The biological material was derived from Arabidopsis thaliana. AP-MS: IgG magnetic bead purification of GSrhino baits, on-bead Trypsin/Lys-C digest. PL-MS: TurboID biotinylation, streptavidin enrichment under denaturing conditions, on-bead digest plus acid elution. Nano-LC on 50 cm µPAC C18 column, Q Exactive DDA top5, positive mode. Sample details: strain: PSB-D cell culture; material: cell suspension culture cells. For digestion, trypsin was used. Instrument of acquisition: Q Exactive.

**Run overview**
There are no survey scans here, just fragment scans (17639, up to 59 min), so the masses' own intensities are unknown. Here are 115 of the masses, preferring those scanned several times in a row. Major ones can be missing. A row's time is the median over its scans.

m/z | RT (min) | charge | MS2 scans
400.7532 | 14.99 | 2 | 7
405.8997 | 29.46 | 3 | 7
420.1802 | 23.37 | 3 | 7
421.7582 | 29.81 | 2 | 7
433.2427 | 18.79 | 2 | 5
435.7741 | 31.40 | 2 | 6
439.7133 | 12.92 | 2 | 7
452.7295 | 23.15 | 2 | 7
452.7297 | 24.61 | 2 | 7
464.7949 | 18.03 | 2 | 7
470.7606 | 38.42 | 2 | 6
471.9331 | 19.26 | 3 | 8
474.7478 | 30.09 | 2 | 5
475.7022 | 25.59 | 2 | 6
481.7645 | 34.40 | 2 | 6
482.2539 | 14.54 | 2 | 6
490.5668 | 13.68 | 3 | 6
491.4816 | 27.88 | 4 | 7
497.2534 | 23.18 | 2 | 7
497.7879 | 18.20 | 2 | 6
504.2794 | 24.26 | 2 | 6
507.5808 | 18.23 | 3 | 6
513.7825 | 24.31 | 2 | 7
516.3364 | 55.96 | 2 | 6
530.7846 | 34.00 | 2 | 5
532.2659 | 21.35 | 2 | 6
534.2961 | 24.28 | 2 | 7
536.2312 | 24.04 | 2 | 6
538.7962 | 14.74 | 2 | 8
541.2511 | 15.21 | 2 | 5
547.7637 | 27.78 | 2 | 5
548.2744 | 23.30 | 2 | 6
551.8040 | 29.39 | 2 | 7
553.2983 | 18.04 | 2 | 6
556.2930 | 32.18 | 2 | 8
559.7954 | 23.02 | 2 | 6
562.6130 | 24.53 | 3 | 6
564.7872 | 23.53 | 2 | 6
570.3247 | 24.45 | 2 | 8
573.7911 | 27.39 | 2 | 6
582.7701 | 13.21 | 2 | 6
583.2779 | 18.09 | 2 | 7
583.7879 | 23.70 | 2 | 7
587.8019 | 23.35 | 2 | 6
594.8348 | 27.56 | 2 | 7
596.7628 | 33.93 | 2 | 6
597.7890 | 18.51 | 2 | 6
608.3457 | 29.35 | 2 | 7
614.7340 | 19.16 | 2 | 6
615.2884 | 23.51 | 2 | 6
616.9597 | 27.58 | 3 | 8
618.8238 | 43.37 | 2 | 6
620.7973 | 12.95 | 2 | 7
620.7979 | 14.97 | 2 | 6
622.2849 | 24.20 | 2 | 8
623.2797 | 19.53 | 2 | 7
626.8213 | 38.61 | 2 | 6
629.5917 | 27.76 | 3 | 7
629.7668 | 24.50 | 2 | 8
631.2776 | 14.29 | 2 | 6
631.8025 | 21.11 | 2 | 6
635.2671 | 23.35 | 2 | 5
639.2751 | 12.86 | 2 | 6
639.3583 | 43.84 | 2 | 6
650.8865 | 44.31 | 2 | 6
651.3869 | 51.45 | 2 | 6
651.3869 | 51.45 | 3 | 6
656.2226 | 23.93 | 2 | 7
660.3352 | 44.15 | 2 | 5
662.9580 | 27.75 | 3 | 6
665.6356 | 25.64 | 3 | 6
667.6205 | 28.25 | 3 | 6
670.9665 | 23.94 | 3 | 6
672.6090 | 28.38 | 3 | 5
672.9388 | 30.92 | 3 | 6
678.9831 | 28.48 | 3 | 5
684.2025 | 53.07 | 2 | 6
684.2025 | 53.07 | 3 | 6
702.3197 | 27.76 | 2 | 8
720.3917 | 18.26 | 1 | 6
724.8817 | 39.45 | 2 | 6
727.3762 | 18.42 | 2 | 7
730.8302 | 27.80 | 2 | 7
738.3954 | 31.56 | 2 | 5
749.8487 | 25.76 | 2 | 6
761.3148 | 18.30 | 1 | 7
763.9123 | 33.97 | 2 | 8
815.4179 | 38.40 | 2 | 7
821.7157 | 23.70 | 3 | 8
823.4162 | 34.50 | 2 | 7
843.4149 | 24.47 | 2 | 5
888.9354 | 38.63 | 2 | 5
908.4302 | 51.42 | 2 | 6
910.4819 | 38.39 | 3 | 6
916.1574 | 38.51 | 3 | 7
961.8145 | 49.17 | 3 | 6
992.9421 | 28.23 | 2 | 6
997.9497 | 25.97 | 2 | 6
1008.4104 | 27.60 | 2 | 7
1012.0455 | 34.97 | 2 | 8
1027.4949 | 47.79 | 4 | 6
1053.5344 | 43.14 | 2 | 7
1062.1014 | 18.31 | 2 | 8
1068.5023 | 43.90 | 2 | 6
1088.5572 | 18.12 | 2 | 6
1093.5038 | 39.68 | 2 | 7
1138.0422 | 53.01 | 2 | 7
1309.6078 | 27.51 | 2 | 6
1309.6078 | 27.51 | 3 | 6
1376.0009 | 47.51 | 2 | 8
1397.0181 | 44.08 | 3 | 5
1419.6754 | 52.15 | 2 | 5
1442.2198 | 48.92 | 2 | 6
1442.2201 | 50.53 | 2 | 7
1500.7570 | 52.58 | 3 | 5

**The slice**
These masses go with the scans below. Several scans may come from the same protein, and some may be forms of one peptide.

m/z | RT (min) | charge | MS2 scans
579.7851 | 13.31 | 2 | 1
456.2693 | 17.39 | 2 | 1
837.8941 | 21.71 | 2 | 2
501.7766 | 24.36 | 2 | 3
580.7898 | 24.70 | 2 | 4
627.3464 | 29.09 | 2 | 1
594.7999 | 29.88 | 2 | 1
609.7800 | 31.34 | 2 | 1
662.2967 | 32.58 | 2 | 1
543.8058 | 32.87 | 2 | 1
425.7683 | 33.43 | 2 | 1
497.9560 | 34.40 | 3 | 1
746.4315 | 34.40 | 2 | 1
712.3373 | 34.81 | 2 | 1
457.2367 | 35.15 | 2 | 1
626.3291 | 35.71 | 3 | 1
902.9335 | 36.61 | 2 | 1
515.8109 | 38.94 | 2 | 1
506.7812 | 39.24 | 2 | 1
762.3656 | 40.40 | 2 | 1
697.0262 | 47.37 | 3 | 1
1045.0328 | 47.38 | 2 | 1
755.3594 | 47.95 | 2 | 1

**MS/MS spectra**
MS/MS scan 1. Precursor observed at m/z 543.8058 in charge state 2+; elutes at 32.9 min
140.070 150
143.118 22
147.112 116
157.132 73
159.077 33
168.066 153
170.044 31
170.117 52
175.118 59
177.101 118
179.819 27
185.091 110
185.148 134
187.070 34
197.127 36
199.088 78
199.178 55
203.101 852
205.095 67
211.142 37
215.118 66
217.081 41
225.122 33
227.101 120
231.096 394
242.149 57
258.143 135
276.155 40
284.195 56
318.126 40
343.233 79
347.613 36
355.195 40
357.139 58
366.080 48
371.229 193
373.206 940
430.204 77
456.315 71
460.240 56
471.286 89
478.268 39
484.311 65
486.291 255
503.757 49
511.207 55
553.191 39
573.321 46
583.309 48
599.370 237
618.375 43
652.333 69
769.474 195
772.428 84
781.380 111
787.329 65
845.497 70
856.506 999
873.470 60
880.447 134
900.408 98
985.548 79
Best hit: TESGILLPEK (very strong)
From: 10 kDa chaperonin, mitochondrial (CPN10, P34893)
Fragment ions: y1 at 147.112, a2 at 203.101, int LP at 211.142, int ES at 217.081, int PE at 227.101, b2 at 231.096, y2-H2O at 258.143, y2 at 276.155, int GIL at 284.195, b3 at 318.126, y3-H2O at 355.195, b4-H2O at 357.139, int SGIL at 371.229, y3 at 373.206, y4 at 486.291, b6-H2O at 583.309, y5 at 599.370, y7 at 769.474, y8 at 856.506, y9 at 985.548

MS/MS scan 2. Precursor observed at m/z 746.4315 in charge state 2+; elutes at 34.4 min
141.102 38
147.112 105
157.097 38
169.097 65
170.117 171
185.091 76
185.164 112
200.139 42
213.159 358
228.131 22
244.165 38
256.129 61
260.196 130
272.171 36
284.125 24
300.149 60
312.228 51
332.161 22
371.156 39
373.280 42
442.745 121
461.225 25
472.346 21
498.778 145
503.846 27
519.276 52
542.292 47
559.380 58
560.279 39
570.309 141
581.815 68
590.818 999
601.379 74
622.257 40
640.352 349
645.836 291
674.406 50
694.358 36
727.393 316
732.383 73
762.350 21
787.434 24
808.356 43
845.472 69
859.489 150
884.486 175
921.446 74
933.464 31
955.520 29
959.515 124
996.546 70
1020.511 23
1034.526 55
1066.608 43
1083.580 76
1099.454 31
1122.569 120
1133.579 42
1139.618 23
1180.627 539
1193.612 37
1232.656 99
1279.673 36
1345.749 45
Best hit: IVVPQLLQWHMK (very weak)
From: Uncharacterized protein (C24_LOCUS10278, A0A5S9X5M1), if the peptide is right
Fragment ions: y1 at 147.112, a2 at 185.164, b2 at 213.159, b3 at 312.228, y8²⁺ at 542.292, y9²⁺ at 590.818, y10²⁺ at 640.352, y7 at 955.520, y8 at 1083.580, y9 at 1180.627, b11 at 1345.749

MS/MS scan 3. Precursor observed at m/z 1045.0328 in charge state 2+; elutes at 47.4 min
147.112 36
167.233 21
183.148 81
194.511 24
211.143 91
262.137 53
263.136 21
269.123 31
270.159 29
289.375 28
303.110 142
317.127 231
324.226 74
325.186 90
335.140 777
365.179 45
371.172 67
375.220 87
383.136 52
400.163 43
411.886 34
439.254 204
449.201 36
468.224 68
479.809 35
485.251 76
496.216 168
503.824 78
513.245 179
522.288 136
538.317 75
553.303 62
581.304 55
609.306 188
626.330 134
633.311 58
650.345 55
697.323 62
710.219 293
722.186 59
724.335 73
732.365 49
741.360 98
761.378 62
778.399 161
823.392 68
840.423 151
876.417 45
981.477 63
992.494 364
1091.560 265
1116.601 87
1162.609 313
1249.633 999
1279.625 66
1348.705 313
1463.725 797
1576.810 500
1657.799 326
Best hit: MGNPLLDVSAVVDQQFLDK (very strong)
From: Adenosine kinase 1 (ADK1, Q9SF85)
Fragment ions: y1 at 147.112, int PL-CO at 183.148, int PL at 211.143, y2 at 262.137, int GNP at 269.123, b3 at 303.110, int PLL at 324.226, int NPL at 325.186, y3 at 375.220, b4-NH3 at 383.136, b4 at 400.163, int PLLD at 439.254, a5 at 485.251, b5-NH3 at 496.216, b5 at 513.245, y4 at 522.288, int PLLDV at 538.317, b6-NH3 at 609.306, b6 at 626.330, y5-NH3 at 633.311, y5 at 650.345, b7-NH3 at 724.335, y13²⁺ at 732.365, b7 at 741.360, y6-NH3 at 761.378, y6 at 778.399, b8-NH3 at 823.392, b8 at 840.423, y7-NH3 at 876.417, b10-NH3 at 981.477, y8 at 992.494, y9 at 1091.560, y10 at 1162.609, y11 at 1249.633, y12 at 1348.705, y13 at 1463.725, y14 at 1576.810

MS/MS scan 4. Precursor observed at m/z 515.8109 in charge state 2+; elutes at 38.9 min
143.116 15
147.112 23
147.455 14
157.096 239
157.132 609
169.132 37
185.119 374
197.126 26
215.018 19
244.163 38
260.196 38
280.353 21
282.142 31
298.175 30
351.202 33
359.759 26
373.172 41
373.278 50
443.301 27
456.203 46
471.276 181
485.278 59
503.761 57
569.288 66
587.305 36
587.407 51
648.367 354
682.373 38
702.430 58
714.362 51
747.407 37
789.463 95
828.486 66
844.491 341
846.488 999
Best hit: ALGSDLTLIK (very strong)
From: Cryptochrome-2 (CRY2, Q96524)
Fragment ions: y1 at 147.112, a2 at 157.132, y2 at 260.196, int LGSD at 373.172, y3 at 373.278, y9-H2O²⁺ at 471.276, y5 at 587.407, y6 at 702.430, y7 at 789.463, y8-H2O at 828.486, y8 at 846.488

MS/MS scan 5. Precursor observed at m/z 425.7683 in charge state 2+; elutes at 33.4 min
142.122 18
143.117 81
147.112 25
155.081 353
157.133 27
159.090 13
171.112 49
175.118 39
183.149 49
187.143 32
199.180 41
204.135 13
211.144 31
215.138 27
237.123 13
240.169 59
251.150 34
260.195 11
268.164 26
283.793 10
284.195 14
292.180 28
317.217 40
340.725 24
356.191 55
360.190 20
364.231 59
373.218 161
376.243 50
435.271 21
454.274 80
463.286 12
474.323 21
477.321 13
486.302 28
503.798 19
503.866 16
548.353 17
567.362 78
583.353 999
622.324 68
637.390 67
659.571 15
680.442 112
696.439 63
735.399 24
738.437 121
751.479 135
Best hit: no peptide assigned

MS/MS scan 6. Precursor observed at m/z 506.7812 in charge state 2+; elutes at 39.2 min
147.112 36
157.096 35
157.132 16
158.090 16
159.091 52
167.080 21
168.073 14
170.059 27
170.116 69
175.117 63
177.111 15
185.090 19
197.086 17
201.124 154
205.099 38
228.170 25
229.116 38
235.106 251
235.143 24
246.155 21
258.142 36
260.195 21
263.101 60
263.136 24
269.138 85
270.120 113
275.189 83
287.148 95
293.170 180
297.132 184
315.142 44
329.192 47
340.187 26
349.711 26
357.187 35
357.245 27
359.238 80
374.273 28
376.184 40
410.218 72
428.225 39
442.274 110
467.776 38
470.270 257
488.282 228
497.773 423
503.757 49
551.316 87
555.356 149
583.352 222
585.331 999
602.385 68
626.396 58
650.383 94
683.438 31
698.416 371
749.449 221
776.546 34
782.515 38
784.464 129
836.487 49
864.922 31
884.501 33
Best hit: QWLPELAR (very strong)
From: Cryptochrome-2 (CRY2, Q96524)
Fragment ions: y1-NH3 at 158.090, W immonium at 159.091, y1 at 175.117, y2 at 246.155, a2 at 287.148, y5²⁺ at 293.170, b2-H2O at 297.132, b2 at 315.142, int LPE at 340.187, y6²⁺ at 349.711, y3 at 359.238, b3-H2O at 410.218, b3 at 428.225, y4-H2O at 470.270, y4 at 488.282, parent-H2O²⁺ at 497.773, y5 at 585.331, y6 at 698.416, y7 at 884.501

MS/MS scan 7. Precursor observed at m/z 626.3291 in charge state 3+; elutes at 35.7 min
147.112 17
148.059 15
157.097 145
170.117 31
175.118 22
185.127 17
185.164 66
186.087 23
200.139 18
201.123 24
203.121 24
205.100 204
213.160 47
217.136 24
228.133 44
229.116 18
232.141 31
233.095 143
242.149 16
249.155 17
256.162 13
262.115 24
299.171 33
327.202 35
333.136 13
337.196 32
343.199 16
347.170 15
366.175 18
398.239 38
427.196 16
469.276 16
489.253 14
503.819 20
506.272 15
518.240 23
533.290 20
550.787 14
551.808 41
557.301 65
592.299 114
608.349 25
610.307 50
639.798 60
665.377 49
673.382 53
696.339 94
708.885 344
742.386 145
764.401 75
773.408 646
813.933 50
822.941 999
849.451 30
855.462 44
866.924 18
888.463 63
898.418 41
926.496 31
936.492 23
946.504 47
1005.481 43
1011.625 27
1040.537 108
Best hit: TMVESNLRPNLAVYNR (very strong)
From: Pentatricopeptide repeat-containing protein At3g49240, mitochondrial (EMB1796, Q9M3A8)
Fragment ions: y1 at 175.118, int LA at 185.127, int NL-CO at 200.139, int VE-CO at 201.123, a2 at 205.100, int NL at 228.133, int VE at 229.116, b2 at 233.095, int NLA at 299.171, int NLAV at 398.239, y9²⁺ at 551.808, y10²⁺ at 608.349, y11²⁺ at 665.377, y12²⁺ at 708.885, y13-H2O²⁺ at 764.401, y13²⁺ at 773.408, y14-H2O²⁺ at 813.933, y14²⁺ at 822.941, y7 at 849.451, y15²⁺ at 888.463, y8 at 946.504

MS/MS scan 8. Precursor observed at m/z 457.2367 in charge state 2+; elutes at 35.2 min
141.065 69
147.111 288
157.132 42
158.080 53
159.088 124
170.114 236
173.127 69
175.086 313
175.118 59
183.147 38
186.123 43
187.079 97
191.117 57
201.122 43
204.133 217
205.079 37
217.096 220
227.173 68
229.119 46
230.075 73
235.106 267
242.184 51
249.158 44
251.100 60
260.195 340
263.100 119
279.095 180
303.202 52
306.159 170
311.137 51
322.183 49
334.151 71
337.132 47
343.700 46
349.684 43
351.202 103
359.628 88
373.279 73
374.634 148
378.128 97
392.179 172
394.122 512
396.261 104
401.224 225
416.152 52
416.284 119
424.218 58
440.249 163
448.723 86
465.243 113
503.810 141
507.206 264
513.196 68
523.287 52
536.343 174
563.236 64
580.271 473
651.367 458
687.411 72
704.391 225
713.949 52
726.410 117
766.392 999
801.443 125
Best hit: FDDYLIK (very strong)
From: Signal recognition particle subunit SRP72 (At1g67680, Q9FXD4)
Fragment ions: y1 at 147.111, a2 at 235.106, y2-H2O at 242.184, y2 at 260.195, b2 at 263.100, y3 at 373.279, b3 at 378.128, int DYL at 392.179, int DDY at 394.122, parent-NH3²⁺ at 448.723, int DDYL at 507.206, y4 at 536.343, y5 at 651.367, y6 at 766.392

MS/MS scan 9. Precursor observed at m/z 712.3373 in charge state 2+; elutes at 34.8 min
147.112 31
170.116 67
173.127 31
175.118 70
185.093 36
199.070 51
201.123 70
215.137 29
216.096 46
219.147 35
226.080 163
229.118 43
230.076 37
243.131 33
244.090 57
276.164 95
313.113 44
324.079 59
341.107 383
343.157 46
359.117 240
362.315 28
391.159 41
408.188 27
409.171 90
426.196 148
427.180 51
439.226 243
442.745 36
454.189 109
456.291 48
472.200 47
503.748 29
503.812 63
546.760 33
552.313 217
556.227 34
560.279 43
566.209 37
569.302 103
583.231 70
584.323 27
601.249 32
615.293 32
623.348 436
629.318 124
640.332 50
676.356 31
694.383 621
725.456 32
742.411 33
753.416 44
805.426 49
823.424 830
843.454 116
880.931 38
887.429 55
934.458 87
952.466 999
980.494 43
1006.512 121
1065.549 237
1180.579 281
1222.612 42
Best hit: ENDLEEAALYTR (very strong)
From: Pentatricopeptide repeat-containing protein At3g49240, mitochondrial (EMB1796, Q9M3A8)
Fragment ions: y1 at 175.118, int DL-CO at 201.123, int LE-CO at 215.137, a2 at 216.096, b2-H2O at 226.080, int DL at 229.118, int ND at 230.076, int LE at 243.131, b2 at 244.090, y2 at 276.164, b3-H2O at 341.107, int NDL at 343.157, b3 at 359.117, y3 at 439.226, b4-H2O at 454.189, b4 at 472.200, y4 at 552.313, b5-H2O at 583.231, y5 at 623.348, y6 at 694.383, y7 at 823.424, y8-H2O at 934.458, y8 at 952.466, y9 at 1065.549, y10 at 1180.579

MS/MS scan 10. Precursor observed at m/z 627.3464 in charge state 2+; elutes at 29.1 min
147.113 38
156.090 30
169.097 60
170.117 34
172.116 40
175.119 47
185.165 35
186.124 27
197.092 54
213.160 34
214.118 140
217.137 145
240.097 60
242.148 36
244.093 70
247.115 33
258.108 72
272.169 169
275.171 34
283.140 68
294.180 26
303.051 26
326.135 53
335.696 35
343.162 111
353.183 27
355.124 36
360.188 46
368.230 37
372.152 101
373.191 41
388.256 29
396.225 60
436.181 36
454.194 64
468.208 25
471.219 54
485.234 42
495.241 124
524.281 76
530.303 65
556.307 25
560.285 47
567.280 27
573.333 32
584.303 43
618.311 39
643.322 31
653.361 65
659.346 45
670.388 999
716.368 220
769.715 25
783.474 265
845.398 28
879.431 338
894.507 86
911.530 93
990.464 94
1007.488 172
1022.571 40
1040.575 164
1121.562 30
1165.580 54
Best hit: VNEQLPANLQK (very strong)
From: non-specific serine/threonine protein kinase (C24_LOCUS9561, A0A5S9X3M0)
Fragment ions: y1 at 147.113, int PA at 169.097, a2 at 186.124, b2-NH3 at 197.092, b2 at 214.118, int EQ-H2O at 240.097, int QL at 242.148, int NE at 244.093, int EQ at 258.108, y2 at 275.171, int PAN at 283.140, b3-NH3 at 326.135, y6²⁺ at 335.696, b3 at 343.162, int NEQ at 372.152, y3 at 388.256, int LPAN at 396.225, b4-NH3 at 454.194, b4 at 471.219, int NEQL at 485.234, int PANLQ at 524.281, y5-NH3 at 556.307, b5-NH3 at 567.280, y5 at 573.333, b5 at 584.303, y6-NH3 at 653.361, y6 at 670.388, y7 at 783.474, y8-NH3 at 894.507, y8 at 911.530, y9-H2O at 1022.571, y9 at 1040.575

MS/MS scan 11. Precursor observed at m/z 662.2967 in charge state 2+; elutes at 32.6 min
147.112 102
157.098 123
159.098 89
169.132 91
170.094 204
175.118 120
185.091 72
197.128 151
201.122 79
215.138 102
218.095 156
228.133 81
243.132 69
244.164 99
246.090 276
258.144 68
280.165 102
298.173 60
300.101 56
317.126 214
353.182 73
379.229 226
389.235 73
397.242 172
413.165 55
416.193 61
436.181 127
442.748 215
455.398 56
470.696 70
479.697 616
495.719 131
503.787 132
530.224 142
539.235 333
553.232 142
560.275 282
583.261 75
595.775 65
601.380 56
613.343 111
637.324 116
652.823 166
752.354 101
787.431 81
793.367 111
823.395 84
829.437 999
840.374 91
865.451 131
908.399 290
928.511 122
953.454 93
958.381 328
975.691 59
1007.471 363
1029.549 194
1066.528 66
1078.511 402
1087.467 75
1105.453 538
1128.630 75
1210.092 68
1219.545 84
Best hit: NMAVDMGSEIEK (very strong)
From: SNAP25 homologous protein SNAP33 (SNAP33, Q9S7P9)
Fragment ions: y1 at 147.112, a2 at 218.095, b2 at 246.090, y2-H2O at 258.144, b3-NH3 at 300.101, b3 at 317.126, y3 at 389.235, b4 at 416.193, y9-NH3²⁺ at 495.719, y7 at 793.367, y8 at 908.399, y9 at 1007.471, y10 at 1078.511

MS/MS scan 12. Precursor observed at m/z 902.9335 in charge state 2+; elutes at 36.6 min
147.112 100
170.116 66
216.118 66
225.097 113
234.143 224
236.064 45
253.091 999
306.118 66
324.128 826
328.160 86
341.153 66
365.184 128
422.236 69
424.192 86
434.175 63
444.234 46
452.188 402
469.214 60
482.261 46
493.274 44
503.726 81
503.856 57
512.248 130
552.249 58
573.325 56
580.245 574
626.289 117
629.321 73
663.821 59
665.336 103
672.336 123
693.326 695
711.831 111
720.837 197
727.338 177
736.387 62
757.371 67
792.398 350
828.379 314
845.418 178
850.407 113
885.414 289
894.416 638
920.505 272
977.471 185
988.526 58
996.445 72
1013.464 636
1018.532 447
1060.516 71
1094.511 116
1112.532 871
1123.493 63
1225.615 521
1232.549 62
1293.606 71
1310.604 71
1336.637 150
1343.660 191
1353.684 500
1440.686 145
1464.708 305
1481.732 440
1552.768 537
Best hit: DHAQQIVNATTNFMSK (very strong)
From: Enhancer of mRNA-decapping protein 4 (VCS, Q9LTT8)
Fragment ions: y1 at 147.112, a2 at 225.097, y2 at 234.143, b2 at 253.091, b3-H2O at 306.118, b3 at 324.128, int AQQ at 328.160, y3 at 365.184, a4 at 424.192, b4-H2O at 434.175, b4 at 452.188, y4 at 512.248, a5 at 552.249, b5 at 580.245, y5 at 626.289, a6 at 665.336, b6 at 693.326, b13-H2O²⁺ at 711.831, b13²⁺ at 720.837, y6 at 727.338, b7 at 792.398, y7 at 828.379, y15²⁺ at 845.418, parent-NH3²⁺ at 894.416, b9 at 977.471, y9-NH3 at 996.445, y9 at 1013.464, b10-H2O at 1060.516, y10-H2O at 1094.511, y10 at 1112.532, y11 at 1225.615, b12 at 1293.606, y12-NH3 at 1336.637, y12 at 1353.684, b13 at 1440.686, y13-NH3 at 1464.708, y13 at 1481.732, y14 at 1552.768

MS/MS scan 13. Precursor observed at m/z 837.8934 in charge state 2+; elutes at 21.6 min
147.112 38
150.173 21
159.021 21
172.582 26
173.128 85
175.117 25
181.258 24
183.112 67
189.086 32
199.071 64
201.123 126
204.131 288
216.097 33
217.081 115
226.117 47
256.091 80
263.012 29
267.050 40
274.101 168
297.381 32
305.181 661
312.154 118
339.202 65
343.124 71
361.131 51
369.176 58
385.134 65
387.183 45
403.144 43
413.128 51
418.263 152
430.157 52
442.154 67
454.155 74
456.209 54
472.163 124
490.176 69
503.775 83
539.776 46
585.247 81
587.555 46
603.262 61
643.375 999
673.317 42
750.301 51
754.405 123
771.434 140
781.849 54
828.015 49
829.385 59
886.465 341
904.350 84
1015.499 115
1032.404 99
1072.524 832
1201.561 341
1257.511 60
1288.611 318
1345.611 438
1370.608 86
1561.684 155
Best hit: ISEGSEGEDQPQITGK (very strong)
From: Enhancer of mRNA-decapping protein 4 (VCS, Q9LTT8)
Fragment ions: y1 at 147.112, a2 at 173.128, b2-H2O at 183.112, int SE-CO at 189.086, int SE-H2O at 199.071, b2 at 201.123, y2 at 204.131, int SE at 217.081, int QP at 226.117, int SEG-H2O at 256.091, int SEG at 274.101, y3 at 305.181, b3-H2O at 312.154, int PQI at 339.202, b4-H2O at 369.176, b4 at 387.183, int EGSE at 403.144, y4 at 418.263, int GEDQ at 430.157, b5-H2O at 456.209, b6-H2O at 585.247, b6 at 603.262, y6 at 643.375, y13²⁺ at 673.317, y7-NH3 at 754.405, y7 at 771.434, parent-NH3²⁺ at 829.385, y8 at 886.465, b9 at 904.350, y9 at 1015.499, b10 at 1032.404, y10 at 1072.524, y11 at 1201.561, b12 at 1257.511, y12 at 1288.611, y13 at 1345.611, b13 at 1370.608, y15 at 1561.684

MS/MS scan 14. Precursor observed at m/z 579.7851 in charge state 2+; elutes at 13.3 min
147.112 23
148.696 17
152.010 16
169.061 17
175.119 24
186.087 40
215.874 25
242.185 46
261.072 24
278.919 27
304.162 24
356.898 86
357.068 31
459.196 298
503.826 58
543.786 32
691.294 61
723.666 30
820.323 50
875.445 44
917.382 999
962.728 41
Best hit: LKPEEEEER (very strong)
From: a variant or close relative of Cryptochrome-2 (CRY2, Q96524)
Fragment ions: y1 at 175.119, b2 at 242.185, y2 at 304.162, y7²⁺ at 459.196, y5 at 691.294, y6 at 820.323, y7 at 917.382

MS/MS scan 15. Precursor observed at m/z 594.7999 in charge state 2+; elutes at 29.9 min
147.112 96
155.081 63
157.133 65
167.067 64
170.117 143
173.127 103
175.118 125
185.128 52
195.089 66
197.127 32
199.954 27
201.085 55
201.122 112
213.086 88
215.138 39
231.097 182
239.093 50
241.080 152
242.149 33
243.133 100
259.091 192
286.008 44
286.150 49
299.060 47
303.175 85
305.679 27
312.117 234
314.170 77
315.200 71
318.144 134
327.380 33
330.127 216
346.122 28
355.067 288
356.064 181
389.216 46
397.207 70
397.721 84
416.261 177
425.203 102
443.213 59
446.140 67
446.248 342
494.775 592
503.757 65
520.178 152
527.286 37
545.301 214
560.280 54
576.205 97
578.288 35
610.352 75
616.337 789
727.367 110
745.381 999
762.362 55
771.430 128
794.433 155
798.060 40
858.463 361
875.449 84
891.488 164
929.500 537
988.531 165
Best hit: EEALEAEIQR at M+1 (very strong)
From: non-specific serine/threonine protein kinase (C24_LOCUS9561, A0A5S9X3M0)
Fragment ions: int AL-CO at 157.133, y1 at 175.118, int AL at 185.128, int EA at 201.085, int LE-CO at 215.138, a2 at 231.097, b2-H2O at 241.080, int IQ at 242.149, int LE at 243.133, b2 at 259.091, y2-NH3 at 286.150, y2 at 303.175, b3-H2O at 312.117, int EAL at 314.170, b3 at 330.127, y3 at 416.261, b4-H2O at 425.203, b4 at 443.213, y4-H2O at 527.286, y4 at 545.301, y5 at 616.337, y6-H2O at 727.367, y6 at 745.381, y7 at 858.463, y8 at 929.500

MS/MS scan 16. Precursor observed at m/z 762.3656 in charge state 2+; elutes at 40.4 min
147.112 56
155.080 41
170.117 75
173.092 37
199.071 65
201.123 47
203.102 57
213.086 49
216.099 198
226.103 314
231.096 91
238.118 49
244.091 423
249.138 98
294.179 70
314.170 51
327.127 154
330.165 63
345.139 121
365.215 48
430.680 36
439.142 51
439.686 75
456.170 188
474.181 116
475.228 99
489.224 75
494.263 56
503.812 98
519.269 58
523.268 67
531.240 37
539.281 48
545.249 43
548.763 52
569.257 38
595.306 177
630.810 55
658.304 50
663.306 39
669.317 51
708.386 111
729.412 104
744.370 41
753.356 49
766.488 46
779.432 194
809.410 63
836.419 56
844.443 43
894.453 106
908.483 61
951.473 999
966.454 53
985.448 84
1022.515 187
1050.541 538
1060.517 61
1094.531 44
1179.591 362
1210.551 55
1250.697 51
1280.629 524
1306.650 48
Best hit: NETEVGDALTEAFK (very strong)
From: Putative NADPH dependent mannose 6-phosphate reductase (Q8LBG6)
Fragment ions: y1 at 147.112, int ET-CO at 203.102, int ET-H2O at 213.086, a2 at 216.099, int ET at 231.096, b2 at 244.091, y2 at 294.179, b3-H2O at 327.127, int TEV at 330.165, b3 at 345.139, y3 at 365.215, b4-H2O at 456.170, b4 at 474.181, y4 at 494.263, y5 at 595.306, y6 at 708.386, parent-H2O²⁺ at 753.356, y7 at 779.432, y8 at 894.453, y9 at 951.473, y10 at 1050.541, y11 at 1179.591, y12 at 1280.629

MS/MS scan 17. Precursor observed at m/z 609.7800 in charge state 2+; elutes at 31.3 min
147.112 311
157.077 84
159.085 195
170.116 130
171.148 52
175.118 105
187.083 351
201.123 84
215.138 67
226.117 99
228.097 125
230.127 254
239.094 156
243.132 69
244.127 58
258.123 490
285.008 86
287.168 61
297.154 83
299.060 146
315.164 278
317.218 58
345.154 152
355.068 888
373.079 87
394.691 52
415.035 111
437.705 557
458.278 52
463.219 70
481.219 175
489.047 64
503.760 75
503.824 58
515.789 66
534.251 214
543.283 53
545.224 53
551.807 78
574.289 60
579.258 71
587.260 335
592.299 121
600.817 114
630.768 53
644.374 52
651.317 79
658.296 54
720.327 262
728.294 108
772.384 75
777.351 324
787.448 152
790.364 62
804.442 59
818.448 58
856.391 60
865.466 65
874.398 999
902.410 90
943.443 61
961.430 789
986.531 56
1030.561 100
Best hit: AWSPGWSNADK (very strong)
From: Cryptochrome-2 (CRY2, Q96524)
Fragment ions: y1 at 147.112, a2 at 230.127, y2-H2O at 244.127, b2 at 258.123, y3-H2O at 315.164, b3 at 345.154, y8²⁺ at 437.705, y9²⁺ at 481.219, y5 at 534.251, y6 at 720.327, y7 at 777.351, y8-H2O at 856.391, y8 at 874.398, y9 at 961.430

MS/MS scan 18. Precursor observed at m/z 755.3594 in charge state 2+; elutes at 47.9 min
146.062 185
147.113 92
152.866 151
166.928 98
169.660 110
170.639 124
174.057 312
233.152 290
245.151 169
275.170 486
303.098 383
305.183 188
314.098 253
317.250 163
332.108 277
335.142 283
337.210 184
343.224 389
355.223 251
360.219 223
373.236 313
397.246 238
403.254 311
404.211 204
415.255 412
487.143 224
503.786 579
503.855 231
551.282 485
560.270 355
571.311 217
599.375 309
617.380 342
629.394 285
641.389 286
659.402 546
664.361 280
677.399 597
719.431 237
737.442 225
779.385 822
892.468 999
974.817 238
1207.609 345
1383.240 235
Best hit: [+42.0106]-MESDLIDLFEGAK (very strong)
From: Transcription elongation factor TFIIS (TFIIS, Q9ZVH8)
Fragment ions: a1 at 146.062, y1 at 147.113, b1 at 174.057, y3 at 275.170, b2 at 303.098, int ESD-H2O at 314.098, int ESD at 332.108, y4 at 404.211, b4-H2O at 487.143, y5 at 551.282, y6 at 664.361, y7 at 779.385, y8 at 892.468, y11 at 1207.609

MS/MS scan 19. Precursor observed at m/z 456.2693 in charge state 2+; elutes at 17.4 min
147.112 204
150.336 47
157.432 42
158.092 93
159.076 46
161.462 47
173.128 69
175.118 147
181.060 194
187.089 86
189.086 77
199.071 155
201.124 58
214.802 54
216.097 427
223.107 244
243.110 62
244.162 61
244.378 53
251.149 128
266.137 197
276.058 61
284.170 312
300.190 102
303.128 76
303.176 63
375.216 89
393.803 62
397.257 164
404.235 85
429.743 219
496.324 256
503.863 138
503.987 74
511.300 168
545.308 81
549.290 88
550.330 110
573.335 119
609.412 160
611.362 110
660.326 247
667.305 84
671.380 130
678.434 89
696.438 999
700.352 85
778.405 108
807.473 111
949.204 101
Best hit: SQSIVLHK (very strong)
From: Phox domain-containing protein (SNX4, F4IJE1)
Fragment ions: y1 at 147.112, int SI-CO at 173.128, b2-NH3 at 199.071, int SI at 201.124, b2 at 216.097, int LH at 251.149, y2 at 284.170, int SIV at 300.190, b3 at 303.128, y3 at 397.257, y7-NH3²⁺ at 404.235, y4 at 496.324, y5 at 609.412, y6-H2O at 678.434, y6 at 696.438, y7-NH3 at 807.473

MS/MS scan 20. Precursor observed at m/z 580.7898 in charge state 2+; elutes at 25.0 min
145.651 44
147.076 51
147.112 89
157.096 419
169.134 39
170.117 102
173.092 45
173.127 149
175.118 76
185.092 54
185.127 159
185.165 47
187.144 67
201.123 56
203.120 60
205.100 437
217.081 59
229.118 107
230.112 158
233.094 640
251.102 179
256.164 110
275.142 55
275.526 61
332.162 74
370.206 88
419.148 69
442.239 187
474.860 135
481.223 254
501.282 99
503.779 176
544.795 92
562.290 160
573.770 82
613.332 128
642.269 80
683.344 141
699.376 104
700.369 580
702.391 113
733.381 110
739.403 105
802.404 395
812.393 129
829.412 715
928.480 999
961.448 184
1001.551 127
Best hit: TMVESNLRPN (very strong)
From: Pentatricopeptide repeat-containing protein At3g49240, mitochondrial (EMB1796, Q9M3A8)
Fragment ions: int VE-CO at 201.123, a2 at 205.100, int ES at 217.081, int VE at 229.118, y2 at 230.112, b2 at 233.094, b3 at 332.162, y5 at 613.332, y6-NH3 at 683.344, y6 at 700.369, y7 at 829.412, y8 at 928.480

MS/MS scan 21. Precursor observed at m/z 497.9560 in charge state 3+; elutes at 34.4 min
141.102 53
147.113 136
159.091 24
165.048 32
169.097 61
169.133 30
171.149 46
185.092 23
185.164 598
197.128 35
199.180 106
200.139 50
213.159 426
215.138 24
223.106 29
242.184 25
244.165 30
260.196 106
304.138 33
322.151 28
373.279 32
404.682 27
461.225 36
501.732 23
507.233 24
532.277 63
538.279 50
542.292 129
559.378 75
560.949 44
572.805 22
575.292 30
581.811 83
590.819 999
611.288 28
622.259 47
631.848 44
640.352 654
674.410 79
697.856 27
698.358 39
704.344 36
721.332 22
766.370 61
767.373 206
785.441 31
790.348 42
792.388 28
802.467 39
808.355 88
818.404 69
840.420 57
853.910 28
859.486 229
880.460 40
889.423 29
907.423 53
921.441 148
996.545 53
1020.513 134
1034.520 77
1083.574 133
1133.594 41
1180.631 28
Best hit: not identified

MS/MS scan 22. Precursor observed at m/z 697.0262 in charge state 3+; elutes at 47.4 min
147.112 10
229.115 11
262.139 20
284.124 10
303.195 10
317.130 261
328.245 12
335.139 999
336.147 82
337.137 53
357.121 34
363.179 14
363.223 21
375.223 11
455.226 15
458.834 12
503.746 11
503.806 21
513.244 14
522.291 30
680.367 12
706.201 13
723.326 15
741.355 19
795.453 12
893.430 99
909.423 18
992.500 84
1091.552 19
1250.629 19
The same neutral mass as scan 3, at another charge and at about the same time. Shared peaks include scan 3's b5, b7, y1, y2, y3, y4 and y8.
Best hit: MGNPLLDVSAVVDQQFLDK (very strong)
From: Adenosine kinase 1 (ADK1, Q9SF85)
Fragment ions: y1 at 147.112, y2 at 262.139, y3 at 375.223, b5 at 513.244, y4 at 522.291, b7 at 741.355, y7 at 893.430, y8 at 992.500

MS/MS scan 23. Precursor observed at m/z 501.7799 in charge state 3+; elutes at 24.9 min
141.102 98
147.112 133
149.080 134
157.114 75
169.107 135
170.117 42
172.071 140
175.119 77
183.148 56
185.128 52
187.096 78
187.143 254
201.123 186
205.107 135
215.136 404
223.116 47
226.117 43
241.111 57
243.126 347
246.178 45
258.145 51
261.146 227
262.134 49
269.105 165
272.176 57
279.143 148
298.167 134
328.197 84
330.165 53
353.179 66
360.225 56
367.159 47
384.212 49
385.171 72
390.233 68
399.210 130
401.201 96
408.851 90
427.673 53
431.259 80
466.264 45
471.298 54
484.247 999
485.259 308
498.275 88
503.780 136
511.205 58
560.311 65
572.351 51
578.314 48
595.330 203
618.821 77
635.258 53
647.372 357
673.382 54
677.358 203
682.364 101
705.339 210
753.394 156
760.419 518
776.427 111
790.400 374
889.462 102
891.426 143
Best hit: unknown

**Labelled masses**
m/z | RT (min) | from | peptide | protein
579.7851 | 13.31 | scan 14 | LKPEEEEER | a variant or close relative of CRY2
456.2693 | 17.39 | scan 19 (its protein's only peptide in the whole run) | SQSIVLHK | SNX4 (rests on one peptide)
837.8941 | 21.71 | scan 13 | ISEGSEGEDQPQITGK | VCS
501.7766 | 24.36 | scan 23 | unassigned | -
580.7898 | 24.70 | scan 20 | TMVESNLRPN | EMB1796
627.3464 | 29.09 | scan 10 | VNEQLPANLQK | non-specific serine/threonine protein kinase (A0A5S9X3M0)
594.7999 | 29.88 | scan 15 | EEALEAEIQR at M+1 | non-specific serine/threonine protein kinase (A0A5S9X3M0)
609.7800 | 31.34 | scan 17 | AWSPGWSNADK | CRY2
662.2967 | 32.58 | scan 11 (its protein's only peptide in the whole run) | NMAVDMGSEIEK | SNAP33 (rests on one peptide)
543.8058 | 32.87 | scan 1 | TESGILLPEK | CPN10
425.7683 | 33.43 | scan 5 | unassigned | -
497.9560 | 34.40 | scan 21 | unassigned | -
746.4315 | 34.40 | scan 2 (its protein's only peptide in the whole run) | IVVPQLLQWHMK (only a guess) | Uncharacterized protein (A0A5S9X5M1), if the peptide is right (rests on one peptide)
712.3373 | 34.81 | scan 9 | ENDLEEAALYTR | EMB1796
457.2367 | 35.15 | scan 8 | FDDYLIK | Signal recognition particle subunit SRP72 (Q9FXD4)
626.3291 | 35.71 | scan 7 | TMVESNLRPNLAVYNR | EMB1796
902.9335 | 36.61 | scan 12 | DHAQQIVNATTNFMSK | VCS
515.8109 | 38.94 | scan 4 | ALGSDLTLIK | CRY2
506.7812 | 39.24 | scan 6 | QWLPELAR | CRY2
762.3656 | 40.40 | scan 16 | NETEVGDALTEAFK | Putative NADPH dependent mannose 6-phosphate reductase (Q8LBG6)
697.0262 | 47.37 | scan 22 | MGNPLLDVSAVVDQQFLDK | ADK1
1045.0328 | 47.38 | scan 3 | MGNPLLDVSAVVDQQFLDK | ADK1
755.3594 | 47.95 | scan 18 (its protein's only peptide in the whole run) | [+42.0106]-MESDLIDLFEGAK | TFIIS (rests on one peptide)

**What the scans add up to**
- Scans 4, 6, 14 and 17: 4 peptides of Cryptochrome-2 (CRY2, Q96524) or of its close relatives.
- Scans 7, 9 and 20: 3 peptides of Pentatricopeptide repeat-containing protein At3g49240, mitochondrial (EMB1796, Q9M3A8). These scans cover residues 108-119 and 445-460 of its 629 residues.
- Scans 10 and 15: 2 peptides of non-specific serine/threonine protein kinase (C24_LOCUS9561, A0A5S9X3M0). These scans cover residues 307-317 and 476-485 of its 683 residues.
- Scans 12 and 13: 2 peptides of Enhancer of mRNA-decapping protein 4 (VCS, Q9LTT8). These scans cover residues 267-282 and 994-1009 of its 1344 residues.